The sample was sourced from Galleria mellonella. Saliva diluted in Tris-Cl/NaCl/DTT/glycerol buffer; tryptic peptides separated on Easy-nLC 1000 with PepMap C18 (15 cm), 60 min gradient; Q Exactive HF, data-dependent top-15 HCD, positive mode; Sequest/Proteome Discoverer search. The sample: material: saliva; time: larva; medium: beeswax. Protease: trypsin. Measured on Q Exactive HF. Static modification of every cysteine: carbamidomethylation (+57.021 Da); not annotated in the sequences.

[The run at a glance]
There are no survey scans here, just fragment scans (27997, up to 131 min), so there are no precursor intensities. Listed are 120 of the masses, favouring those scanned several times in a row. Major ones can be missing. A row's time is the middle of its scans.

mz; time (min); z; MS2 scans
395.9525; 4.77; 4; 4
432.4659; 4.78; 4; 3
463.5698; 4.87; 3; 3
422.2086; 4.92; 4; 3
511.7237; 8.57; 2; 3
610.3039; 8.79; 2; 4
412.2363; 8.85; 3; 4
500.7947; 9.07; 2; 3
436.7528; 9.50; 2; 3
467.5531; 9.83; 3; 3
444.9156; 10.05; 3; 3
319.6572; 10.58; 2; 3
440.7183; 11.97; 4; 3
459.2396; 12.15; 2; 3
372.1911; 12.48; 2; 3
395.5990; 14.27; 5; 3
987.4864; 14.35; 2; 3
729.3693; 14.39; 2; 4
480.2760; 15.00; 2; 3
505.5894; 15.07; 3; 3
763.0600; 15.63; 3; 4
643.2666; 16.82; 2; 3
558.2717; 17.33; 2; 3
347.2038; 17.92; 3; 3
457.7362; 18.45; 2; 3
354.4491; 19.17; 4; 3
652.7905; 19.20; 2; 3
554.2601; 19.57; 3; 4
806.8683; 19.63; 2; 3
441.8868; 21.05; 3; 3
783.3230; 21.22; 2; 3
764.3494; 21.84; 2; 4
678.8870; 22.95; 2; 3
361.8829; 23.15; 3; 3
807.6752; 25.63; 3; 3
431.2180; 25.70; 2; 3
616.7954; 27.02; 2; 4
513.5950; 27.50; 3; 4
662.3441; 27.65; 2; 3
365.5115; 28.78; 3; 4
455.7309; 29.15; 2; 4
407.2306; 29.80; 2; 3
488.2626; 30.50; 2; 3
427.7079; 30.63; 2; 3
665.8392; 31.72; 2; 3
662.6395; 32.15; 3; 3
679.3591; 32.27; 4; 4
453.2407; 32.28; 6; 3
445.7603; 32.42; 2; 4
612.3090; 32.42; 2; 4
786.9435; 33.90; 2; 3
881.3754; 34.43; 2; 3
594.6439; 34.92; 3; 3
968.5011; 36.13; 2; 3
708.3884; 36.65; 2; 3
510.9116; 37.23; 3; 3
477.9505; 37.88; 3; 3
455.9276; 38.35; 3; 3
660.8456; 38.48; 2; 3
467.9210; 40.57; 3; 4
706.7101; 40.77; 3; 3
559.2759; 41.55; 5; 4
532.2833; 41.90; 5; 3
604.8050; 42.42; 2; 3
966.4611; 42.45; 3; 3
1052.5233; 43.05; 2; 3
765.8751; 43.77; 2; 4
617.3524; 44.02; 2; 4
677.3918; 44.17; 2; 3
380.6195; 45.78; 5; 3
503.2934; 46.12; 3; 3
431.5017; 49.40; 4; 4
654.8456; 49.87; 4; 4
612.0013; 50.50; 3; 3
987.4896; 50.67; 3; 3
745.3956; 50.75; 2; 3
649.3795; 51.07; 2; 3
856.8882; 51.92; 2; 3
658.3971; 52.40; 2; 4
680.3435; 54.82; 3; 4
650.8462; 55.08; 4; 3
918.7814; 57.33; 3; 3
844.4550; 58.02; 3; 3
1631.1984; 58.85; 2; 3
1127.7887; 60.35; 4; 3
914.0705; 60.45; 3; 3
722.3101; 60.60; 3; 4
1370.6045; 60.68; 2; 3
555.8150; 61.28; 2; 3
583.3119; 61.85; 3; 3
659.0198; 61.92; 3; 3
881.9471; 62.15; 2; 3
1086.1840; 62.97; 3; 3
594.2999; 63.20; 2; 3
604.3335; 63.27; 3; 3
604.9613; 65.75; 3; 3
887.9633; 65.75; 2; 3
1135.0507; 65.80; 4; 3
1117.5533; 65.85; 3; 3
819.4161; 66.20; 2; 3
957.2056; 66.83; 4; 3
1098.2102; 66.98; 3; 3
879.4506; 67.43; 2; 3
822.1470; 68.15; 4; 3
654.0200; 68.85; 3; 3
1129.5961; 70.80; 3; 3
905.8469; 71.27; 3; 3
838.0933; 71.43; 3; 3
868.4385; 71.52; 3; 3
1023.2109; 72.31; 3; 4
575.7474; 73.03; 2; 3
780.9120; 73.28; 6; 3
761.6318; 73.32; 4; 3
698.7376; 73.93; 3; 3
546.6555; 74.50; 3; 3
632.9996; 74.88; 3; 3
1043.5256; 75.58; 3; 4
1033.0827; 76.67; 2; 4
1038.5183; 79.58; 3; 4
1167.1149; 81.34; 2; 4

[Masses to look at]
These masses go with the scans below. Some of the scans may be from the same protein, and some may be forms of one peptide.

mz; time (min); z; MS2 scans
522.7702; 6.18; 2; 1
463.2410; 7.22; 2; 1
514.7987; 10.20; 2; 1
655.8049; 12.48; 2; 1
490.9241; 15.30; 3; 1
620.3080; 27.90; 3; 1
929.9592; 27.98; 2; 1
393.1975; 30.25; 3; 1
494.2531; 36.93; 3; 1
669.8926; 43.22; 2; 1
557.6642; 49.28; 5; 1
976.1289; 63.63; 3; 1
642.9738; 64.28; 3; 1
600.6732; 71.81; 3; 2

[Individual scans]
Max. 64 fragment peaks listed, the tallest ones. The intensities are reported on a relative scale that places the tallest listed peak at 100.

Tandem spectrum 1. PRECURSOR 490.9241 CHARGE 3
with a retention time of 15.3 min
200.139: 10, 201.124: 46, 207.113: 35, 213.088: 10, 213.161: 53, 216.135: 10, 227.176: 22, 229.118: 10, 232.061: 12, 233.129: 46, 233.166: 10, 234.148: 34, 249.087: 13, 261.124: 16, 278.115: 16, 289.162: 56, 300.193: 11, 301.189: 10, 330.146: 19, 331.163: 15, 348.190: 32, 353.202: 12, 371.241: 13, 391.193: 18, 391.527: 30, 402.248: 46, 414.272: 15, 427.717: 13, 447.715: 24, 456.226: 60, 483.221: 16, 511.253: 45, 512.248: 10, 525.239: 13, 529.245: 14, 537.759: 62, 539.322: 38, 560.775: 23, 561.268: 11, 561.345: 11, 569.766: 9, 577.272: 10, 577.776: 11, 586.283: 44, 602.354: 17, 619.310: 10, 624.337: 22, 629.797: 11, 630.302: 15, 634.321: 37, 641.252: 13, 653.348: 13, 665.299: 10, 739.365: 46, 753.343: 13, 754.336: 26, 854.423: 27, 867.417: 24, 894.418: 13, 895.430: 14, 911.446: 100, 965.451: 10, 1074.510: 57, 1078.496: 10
Putative IDs:
1) VLSPYGNSNHLGGR [fairly confident, 90%]
Marked peaks:
  201.124 internal LS
  213.161 b2
  233.129 internal PY-CO
  261.124 internal PY
  289.162 y3
  300.193 b3
  391.193 y11^3
  402.248 y4
  427.717 y8^2
  447.715 y9-NH3^2
  456.226 y9^2
  529.245 y10-NH3^2
  537.759 y10^2
  577.272 y11-H2O^2
  577.776 y11-NH3^2
  586.283 y11^2
  629.797 y12^2
  630.302 y12^2 M+1
  653.348 y6
  854.423 y8
  894.418 y9-NH3
  911.446 y9
  1074.510 y10

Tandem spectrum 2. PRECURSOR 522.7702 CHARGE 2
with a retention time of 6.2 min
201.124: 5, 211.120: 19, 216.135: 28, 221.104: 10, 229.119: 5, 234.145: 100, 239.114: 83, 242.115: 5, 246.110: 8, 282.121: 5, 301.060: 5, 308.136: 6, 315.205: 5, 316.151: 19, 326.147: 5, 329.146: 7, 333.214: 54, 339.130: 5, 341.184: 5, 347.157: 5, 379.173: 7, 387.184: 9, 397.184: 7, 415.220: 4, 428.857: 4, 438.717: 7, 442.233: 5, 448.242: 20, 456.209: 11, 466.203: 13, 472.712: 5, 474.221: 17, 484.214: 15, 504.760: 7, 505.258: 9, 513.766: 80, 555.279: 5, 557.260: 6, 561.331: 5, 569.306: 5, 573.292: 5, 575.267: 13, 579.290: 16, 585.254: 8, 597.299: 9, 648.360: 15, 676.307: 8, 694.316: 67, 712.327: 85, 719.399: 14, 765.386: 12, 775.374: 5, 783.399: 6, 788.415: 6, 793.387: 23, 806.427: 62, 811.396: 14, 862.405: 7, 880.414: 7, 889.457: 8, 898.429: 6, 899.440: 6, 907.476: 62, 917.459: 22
Putative IDs:
1) HTSASLDVSK [confident, 99%]
Marked peaks:
  201.124 internal SL
  211.120 a2
  216.135 y2-H2O
  221.104 b2-H2O
  229.119 internal LD
  234.145 y2
  239.114 b2
  246.110 internal SAS
  308.136 b3-H2O
  315.205 y3-H2O
  316.151 internal SLD
  326.147 b3
  333.214 y3
  347.157 internal TSAS
  379.173 b4-H2O
  397.184 b4
  415.220 internal SLDV
  448.242 y4
  466.203 b5-H2O
  484.214 b5
  513.766 precursor-H2O^2
  561.331 y5
  569.306 a6
  579.290 b6-H2O
  597.299 b6
  648.360 y6
  694.316 b7-H2O
  712.327 b7
  719.399 y7
  783.399 a8
  788.415 y8-H2O
  793.387 b8-H2O
  806.427 y8
  811.396 b8
  880.414 b9-H2O
  889.457 y9-H2O
  898.429 b9
  899.440 b9 M+1
  907.476 y9

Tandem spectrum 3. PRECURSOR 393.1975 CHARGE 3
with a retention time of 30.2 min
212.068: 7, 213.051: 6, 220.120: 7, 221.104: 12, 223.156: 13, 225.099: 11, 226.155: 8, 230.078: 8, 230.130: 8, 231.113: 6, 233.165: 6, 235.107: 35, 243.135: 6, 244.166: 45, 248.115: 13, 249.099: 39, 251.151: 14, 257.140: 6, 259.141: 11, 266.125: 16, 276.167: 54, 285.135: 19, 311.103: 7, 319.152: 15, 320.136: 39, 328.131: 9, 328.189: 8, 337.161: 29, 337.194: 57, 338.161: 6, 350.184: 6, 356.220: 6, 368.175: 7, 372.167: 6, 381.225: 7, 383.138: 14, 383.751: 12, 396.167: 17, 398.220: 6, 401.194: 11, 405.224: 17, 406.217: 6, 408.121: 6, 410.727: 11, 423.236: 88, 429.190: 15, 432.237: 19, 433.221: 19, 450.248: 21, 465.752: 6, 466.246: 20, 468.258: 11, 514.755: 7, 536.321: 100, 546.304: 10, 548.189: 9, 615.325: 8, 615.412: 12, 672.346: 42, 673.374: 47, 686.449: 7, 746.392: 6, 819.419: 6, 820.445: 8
Putative IDs:
1) DNQFHLFTR [confident, 99%]
Marked peaks:
  212.068 b2-H2O
  213.051 b2-NH3
  230.078 b2
  259.141 y2-NH3
  276.167 y2
  328.189 y5-H2O^2
  337.194 y5^2
  398.220 internal FHL
  405.224 y3-H2O
  410.727 y6^2
  423.236 y3
  465.752 y7-H2O^2
  466.246 y7-NH3^2
  536.321 y4
  673.374 y5
  820.445 y6
Further peaks fit a co-eluting peptide: QHALIADFGFSHPK/4 at m/z 392.71, with y2 244.166, b2 266.125, b3 337.161, y3 381.225, b4 450.248, y4 468.258, y5 615.325, y6 672.346, y7 819.419

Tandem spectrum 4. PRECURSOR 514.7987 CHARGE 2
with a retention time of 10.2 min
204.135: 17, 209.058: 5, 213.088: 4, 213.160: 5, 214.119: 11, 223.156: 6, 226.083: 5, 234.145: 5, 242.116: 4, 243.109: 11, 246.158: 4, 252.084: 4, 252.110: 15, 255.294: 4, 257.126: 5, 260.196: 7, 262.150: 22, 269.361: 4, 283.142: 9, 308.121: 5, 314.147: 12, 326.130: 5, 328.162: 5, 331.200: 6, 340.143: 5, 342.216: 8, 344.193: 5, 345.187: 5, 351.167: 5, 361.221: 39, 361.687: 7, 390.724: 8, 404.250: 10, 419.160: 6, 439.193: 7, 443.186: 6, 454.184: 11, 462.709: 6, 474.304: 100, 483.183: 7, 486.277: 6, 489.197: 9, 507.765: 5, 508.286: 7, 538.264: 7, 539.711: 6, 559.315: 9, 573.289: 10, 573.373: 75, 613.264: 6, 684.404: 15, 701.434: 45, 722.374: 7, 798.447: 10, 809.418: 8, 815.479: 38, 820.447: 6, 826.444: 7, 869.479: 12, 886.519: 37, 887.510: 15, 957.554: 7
Putative IDs:
1) AAANQVIVSR [confident, 99%]
Marked peaks:
  213.160 internal VI
  214.119 b3
  243.109 internal NQ
  257.126 internal AAN
  262.150 y2
  314.147 internal ANQ
  328.162 b4
  342.216 y6-H2O^2
  344.193 y3-NH3
  361.221 y3
  439.193 b5-NH3
  474.304 y4
  538.264 b6-NH3
  573.373 y5
  684.404 y6-NH3
  701.434 y6
  798.447 y7-NH3
  815.479 y7
  869.479 y8-NH3
  886.519 y8
  957.554 y9

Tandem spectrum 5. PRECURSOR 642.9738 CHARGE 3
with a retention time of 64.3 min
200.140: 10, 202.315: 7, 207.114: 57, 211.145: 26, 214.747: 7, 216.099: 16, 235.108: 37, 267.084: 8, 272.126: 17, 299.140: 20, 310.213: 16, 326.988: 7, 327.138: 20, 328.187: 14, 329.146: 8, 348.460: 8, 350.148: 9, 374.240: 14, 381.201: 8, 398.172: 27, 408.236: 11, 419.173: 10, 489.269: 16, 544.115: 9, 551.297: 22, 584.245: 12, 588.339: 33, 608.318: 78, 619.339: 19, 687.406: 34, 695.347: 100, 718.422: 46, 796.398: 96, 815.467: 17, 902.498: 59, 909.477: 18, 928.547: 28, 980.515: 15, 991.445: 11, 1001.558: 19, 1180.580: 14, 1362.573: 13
Putative IDs:
1) AYYYWAEALTSGGFTAR [confident, 99%]
Marked peaks:
  207.114 a2
  235.108 b2
  272.126 internal AEA
  350.148 internal YW
  398.172 b3
  551.297 y5
  608.318 y6
  695.347 y7
  796.398 y8
  909.477 y9
  980.515 y10
  1180.580 y12

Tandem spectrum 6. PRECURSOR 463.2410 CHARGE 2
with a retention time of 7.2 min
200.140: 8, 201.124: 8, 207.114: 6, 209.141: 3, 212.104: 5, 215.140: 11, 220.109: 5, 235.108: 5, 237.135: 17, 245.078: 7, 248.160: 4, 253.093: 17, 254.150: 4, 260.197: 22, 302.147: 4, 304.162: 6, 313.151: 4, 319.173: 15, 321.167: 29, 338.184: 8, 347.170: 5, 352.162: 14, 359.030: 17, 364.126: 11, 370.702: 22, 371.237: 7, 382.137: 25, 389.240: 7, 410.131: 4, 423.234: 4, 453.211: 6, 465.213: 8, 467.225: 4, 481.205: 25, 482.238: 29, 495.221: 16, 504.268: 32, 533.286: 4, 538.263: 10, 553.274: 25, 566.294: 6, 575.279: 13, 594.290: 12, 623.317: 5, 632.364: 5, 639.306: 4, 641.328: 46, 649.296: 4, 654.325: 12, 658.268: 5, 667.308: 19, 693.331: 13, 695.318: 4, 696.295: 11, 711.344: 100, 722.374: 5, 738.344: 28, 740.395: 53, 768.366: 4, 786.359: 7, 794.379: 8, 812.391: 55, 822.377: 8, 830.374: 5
Putative IDs:
1) LTGTAYGSR [confident, 99%]
Marked peaks:
  215.140 b2
  254.150 b3-H2O
  302.147 y3-NH3
  319.173 y3
  347.170 y7-H2O^2
  465.213 y4-NH3
  482.238 y4
  553.274 y5
  654.325 y6
  693.331 y7-H2O
  711.344 y7
  794.379 y8-H2O
  812.391 y8

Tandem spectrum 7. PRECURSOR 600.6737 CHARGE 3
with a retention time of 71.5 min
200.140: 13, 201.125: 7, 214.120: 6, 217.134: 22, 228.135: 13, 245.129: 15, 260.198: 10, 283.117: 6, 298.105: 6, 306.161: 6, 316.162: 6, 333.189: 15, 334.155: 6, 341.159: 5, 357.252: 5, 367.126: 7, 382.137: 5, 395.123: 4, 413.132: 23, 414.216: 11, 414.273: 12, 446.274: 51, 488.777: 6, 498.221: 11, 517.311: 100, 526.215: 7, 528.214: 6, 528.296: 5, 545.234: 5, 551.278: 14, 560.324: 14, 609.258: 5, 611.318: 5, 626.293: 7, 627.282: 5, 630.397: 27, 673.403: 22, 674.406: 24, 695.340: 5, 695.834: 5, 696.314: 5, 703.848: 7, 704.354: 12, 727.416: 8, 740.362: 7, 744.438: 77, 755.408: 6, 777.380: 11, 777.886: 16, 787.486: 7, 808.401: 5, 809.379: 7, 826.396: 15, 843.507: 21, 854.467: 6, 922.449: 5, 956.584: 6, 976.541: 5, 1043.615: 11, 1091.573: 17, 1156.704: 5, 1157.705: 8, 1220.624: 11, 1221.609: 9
Putative IDs:
1) GANSNTVLSLVNIALSAR [confident, 99%]
Marked peaks:
  200.140 internal NI-CO
  201.125 internal TV
  214.120 internal VN
  228.135 internal NI
  316.162 y3-NH3
  333.189 y3
  446.274 y4
  517.311 y5
  545.234 b6
  626.293 b7-H2O
  627.282 b7-NH3
  630.397 y6
  727.416 y7-NH3
  740.362 b8-NH3
  744.438 y7
  843.507 y8
  956.584 y9
  1043.615 y10
  1156.704 y11

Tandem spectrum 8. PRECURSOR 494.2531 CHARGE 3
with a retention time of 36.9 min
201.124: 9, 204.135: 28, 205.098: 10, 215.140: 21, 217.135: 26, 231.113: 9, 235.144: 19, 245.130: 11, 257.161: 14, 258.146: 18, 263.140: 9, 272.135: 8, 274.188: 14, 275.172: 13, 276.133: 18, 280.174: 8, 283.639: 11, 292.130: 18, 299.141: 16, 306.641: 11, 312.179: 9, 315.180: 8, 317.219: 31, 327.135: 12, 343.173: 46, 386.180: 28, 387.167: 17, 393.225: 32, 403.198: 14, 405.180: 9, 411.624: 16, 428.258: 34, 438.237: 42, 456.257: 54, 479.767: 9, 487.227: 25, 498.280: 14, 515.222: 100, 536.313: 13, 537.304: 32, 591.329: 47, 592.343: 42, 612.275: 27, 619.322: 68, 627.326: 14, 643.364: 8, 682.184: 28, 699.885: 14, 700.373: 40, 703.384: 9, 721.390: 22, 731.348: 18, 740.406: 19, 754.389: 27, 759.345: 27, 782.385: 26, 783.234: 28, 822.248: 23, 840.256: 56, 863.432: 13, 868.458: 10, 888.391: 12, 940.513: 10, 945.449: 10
Putative IDs:
1) DRNEPFEFQLGK selected as M+1 [fairly confident, 90%]
Marked peaks:
  204.135 y2
  272.135 b2
  306.641 b5^2
  317.219 y3
  386.180 b3
  387.167 internal EFQ-H2O
  405.180 internal EFQ
  487.227 a4
  515.222 b4
  592.343 y5
  612.275 b5
  703.384 y6-H2O
  721.390 y6
  731.348 a6
  759.345 b6
  868.458 y7
  888.391 b7

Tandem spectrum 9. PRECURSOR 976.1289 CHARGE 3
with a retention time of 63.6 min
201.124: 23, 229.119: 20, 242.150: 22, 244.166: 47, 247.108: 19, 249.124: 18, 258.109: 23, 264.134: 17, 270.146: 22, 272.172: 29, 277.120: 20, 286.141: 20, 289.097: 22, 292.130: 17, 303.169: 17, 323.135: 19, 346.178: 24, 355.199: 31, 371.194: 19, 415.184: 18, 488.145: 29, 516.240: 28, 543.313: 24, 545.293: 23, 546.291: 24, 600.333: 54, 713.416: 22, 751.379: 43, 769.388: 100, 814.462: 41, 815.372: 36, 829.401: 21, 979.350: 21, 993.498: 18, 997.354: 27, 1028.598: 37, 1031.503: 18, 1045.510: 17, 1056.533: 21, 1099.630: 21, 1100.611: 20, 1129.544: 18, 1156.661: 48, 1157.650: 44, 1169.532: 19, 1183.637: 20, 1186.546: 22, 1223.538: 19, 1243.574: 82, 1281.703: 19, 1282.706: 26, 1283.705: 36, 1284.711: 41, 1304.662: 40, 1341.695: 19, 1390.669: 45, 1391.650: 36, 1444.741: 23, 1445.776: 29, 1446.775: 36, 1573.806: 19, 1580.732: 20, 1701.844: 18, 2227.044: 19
Putative IDs:
1) QCTDYEEALLQECQGATLTLGGIEPK selected as M+2 [fairly confident, 95%]
Marked peaks:
  244.166 y2
  289.097 b2
  355.199 y3-H2O
  371.194 internal LQE
  488.145 b4-NH3
  543.313 y5
  600.333 y6
  713.416 y7
  814.462 y8
  979.350 b8-H2O
  997.354 b8
  1028.598 y10
  1099.630 y11
  1156.661 y12
  1223.538 b10
  1284.711 y13
  1444.741 y14
  1573.806 y15
  1701.844 y16

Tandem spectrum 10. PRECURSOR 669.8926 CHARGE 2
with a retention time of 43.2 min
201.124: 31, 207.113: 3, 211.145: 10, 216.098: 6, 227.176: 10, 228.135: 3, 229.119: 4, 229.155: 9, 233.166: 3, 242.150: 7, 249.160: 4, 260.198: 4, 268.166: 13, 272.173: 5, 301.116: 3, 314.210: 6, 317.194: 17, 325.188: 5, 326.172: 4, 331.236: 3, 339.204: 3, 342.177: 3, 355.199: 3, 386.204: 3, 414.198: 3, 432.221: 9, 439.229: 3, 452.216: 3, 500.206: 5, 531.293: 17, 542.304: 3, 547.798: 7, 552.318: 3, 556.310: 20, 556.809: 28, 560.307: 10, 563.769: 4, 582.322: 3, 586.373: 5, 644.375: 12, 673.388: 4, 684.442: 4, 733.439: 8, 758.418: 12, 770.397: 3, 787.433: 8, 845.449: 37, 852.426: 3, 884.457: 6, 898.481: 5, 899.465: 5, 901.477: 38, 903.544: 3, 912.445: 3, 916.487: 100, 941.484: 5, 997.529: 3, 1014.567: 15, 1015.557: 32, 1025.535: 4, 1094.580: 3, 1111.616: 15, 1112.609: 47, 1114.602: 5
Putative IDs:
1) LLPVASNLVDAAR [confident, 99%]
Marked peaks:
  211.145 internal LP
  227.176 b2
  228.135 internal NL
  268.166 internal PVA
  317.194 y3
  355.199 internal PVAS
  386.204 internal ASNL
  432.221 y4
  531.293 y5
  547.798 y11-H2O^2
  556.809 y11^2
  582.322 internal PVASNL
  644.375 y6
  758.418 y7
  845.449 y8
  898.481 y9-H2O
  899.465 y9-NH3
  916.487 y9
  1015.557 y10
  1112.609 y11

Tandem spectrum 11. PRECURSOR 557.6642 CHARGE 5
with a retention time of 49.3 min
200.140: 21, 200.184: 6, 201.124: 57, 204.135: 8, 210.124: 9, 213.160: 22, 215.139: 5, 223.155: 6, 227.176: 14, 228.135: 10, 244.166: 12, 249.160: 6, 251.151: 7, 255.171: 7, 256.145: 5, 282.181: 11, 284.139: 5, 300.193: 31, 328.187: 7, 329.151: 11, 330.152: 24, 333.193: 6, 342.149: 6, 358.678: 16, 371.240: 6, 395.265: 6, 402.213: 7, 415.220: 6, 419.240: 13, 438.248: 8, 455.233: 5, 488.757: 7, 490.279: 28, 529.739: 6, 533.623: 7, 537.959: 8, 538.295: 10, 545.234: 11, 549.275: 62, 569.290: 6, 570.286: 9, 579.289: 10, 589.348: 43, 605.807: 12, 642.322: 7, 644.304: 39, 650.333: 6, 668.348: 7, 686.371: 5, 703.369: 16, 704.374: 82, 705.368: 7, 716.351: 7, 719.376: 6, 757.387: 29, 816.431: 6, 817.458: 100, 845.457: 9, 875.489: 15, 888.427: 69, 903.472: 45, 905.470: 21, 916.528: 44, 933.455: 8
Putative IDs: no reliable match

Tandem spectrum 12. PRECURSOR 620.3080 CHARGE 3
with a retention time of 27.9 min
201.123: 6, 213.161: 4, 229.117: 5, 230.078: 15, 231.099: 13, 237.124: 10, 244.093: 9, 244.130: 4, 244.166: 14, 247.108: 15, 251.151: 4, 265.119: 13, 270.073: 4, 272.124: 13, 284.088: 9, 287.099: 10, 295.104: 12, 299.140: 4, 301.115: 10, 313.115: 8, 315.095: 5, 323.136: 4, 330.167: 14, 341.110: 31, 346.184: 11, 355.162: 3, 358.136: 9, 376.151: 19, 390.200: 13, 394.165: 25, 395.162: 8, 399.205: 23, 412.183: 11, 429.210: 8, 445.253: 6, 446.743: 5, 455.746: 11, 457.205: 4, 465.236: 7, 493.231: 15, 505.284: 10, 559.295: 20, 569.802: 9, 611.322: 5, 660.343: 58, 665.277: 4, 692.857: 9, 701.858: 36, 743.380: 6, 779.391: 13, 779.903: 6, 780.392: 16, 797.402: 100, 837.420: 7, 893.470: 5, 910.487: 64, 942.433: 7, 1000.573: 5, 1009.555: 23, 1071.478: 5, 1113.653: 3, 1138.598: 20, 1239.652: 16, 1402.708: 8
Putative IDs:
1) ANDGVYTEVIHTNVGNR [confident, 99%]
Marked peaks:
  201.123 internal EV-CO
  213.161 internal VI
  229.117 internal EV
  230.078 internal ND
  231.099 internal TE
  237.124 internal YT-CO
  247.108 internal YT-H2O
  251.151 internal IH
  265.119 internal YT
  272.124 internal DGV
  284.088 b3-NH3
  287.099 internal NDG
  301.115 b3
  330.167 internal TEV
  341.110 b4-NH3
  346.184 y3
  358.136 b4
  390.200 y7-H2O^2
  399.205 y7^2
  429.210 a5
  445.253 y4
  446.743 y8-H2O^2
  455.746 y8^2
  457.205 b5
  493.231 internal VYTE
  505.284 y9^2
  559.295 y5
  569.802 y10^2
  611.322 y11-H2O^2
  660.343 y6
  692.857 y12-H2O^2
  701.858 y12^2
  779.391 y7-H2O
  779.903 y14^2
  797.402 y7
  837.420 y15^2
  910.487 y8
  1009.555 y9
  1138.598 y10
  1239.652 y11
  1402.708 y12

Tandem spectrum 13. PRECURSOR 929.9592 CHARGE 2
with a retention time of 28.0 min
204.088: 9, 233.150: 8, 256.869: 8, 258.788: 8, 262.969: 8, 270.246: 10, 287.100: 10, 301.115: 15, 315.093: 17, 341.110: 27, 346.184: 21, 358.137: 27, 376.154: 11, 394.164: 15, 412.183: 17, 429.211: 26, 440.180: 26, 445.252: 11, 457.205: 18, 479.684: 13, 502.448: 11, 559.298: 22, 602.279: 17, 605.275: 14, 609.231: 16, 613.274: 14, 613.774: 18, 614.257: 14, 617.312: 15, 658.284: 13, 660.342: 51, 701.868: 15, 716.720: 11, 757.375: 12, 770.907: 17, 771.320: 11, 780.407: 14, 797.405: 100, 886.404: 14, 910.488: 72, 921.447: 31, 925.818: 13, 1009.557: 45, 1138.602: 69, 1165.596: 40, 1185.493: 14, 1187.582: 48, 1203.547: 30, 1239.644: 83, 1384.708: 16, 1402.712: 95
The same neutral mass as scan 12, in a different charge state and at about the same time. The peaks in common include that scan's y6, y7, y8, y9, y10, y11, y12 and y12^2.
Putative IDs:
1) ANDGVYTEVIHTNVGNR [confident, 99%]
Marked peaks:
  287.100 internal NDG
  301.115 b3
  341.110 b4-NH3
  346.184 y3
  358.137 b4
  376.154 internal YTE-H2O
  394.164 internal YTE
  429.211 a5
  440.180 b5-NH3
  445.252 y4
  457.205 b5
  559.298 y5
  660.342 y6
  701.868 y12^2
  757.375 b14^2
  770.907 y14-H2O^2
  797.405 y7
  910.488 y8
  921.447 precursor-NH3^2
  1009.557 y9
  1138.602 y10
  1239.644 y11
  1384.708 y12-H2O
  1402.712 y12

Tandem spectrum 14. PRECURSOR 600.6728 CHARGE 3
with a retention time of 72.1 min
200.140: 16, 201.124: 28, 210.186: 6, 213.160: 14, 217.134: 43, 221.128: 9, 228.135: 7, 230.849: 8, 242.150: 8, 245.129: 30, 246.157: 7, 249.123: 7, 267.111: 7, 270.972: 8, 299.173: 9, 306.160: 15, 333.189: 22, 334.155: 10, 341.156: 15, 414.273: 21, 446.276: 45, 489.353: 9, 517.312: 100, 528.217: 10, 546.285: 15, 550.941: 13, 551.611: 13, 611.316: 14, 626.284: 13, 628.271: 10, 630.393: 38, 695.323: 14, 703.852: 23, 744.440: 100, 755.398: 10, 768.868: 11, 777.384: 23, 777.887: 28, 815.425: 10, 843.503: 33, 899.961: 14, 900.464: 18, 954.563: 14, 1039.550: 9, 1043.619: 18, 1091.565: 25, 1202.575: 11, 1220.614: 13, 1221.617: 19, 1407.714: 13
The same precursor as scan 7. The peaks in common include scan 7's y3, y4, y5, y6, y7, y8 and y10.
Putative IDs:
1) GANSNTVLSLVNIALSAR [fairly confident, 90%]
Marked peaks:
  246.157 y2
  299.173 internal NIA
  333.189 y3
  446.276 y4
  517.312 y5
  626.284 b7-H2O
  630.393 y6
  744.440 y7
  843.503 y8
  1039.550 b11-NH3
  1043.619 y10

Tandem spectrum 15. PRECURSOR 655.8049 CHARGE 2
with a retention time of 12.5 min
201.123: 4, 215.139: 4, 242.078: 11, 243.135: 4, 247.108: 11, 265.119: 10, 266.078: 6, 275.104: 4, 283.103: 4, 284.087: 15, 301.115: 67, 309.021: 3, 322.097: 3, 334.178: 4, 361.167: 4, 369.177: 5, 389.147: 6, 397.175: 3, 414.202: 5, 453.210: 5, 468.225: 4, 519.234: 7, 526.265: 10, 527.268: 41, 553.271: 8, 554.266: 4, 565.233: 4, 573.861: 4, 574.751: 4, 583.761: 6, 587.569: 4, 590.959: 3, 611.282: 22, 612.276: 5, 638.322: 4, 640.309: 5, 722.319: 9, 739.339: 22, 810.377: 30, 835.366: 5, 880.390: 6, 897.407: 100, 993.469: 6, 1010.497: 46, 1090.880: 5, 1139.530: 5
Putative IDs:
1) NGEISAQGTYDR [confident, 99%]
Marked peaks:
  201.123 internal IS
  215.139 internal EI-CO
  243.135 internal EI
  247.108 internal TY-H2O
  265.119 internal TY
  283.103 b3-H2O
  284.087 b3-NH3
  301.115 b3
  361.167 y6-H2O^2
  397.175 b4-NH3
  414.202 b4
  453.210 y3
  554.266 y4
  611.282 y5
  722.319 y6-NH3
  739.339 y6
  810.377 y7
  880.390 y8-NH3
  897.407 y8
  993.469 y9-NH3
  1010.497 y9
  1139.530 y10

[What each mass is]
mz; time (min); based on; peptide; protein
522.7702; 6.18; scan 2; HTSASLDVSK; Gloverin (A0A6J1X9I2)
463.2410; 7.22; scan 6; LTGTAYGSR; Gloverin (A0A6J1X9I2)
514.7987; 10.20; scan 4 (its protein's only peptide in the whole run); AAANQVIVSR; peptidylprolyl isomerase (A0A6J1X1W9) (rests on one peptide)
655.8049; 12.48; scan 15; NGEISAQGTYDR; Gloverin (A0A6J1X9I2)
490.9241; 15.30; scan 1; VLSPYGNSNHLGGR; Gloverin (A0A6J1X9I2)
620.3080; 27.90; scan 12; ANDGVYTEVIHTNVGNR; Lipase member I-like isoform X1 (A0A6J1WZT9)
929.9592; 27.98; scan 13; ANDGVYTEVIHTNVGNR; Lipase member I-like isoform X1 (A0A6J1WZT9)
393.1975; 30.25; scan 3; DNQFHLFTR; Lipase member I-like isoform X1 (A0A6J1WZT9)
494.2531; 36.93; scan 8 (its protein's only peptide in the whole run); DRNEPFEFQLGK selected as M+1; peptidylprolyl isomerase (A0A6J1X1W9) (rests on one peptide)
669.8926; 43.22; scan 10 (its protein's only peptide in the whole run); LLPVASNLVDAAR; Xaa-Pro aminopeptidase ApepP-like isoform X1 (A0ABM3MBD0) (rests on one peptide)
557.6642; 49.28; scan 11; not assigned; -
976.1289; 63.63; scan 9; QCTDYEEALLQECQGATLTLGGIEPK selected as M+2; Lipase member I-like isoform X1 (A0A6J1WZT9)
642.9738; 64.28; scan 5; AYYYWAEALTSGGFTAR; Lipase member I-like isoform X1 (A0A6J1WZT9)
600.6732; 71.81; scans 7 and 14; GANSNTVLSLVNIALSAR; Lipase member I-like isoform X1 (A0A6J1WZT9)

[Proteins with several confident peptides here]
- Scans 1, 2, 6 and 15: 4 peptides of Gloverin (LOC113523269, A0A6J1X9I2). These scans cover residues 96-118, 125-134 and 155-166 of its 183 residues.
- Scans 3, 5, 7, 9, 12, 13 and 14: 5 peptides of Lipase member I-like isoform X1 (LOC113520899, A0A6J1WZT9). These scans cover residues 66-74, 141-158, 224-240 and 273-315 of its 335 residues.
- Scans 4 and 8: 2 peptides of peptidylprolyl isomerase (LOC113518882, A0A6J1X1W9). These scans cover residues 56-67 and 379-388 of its 473 residues.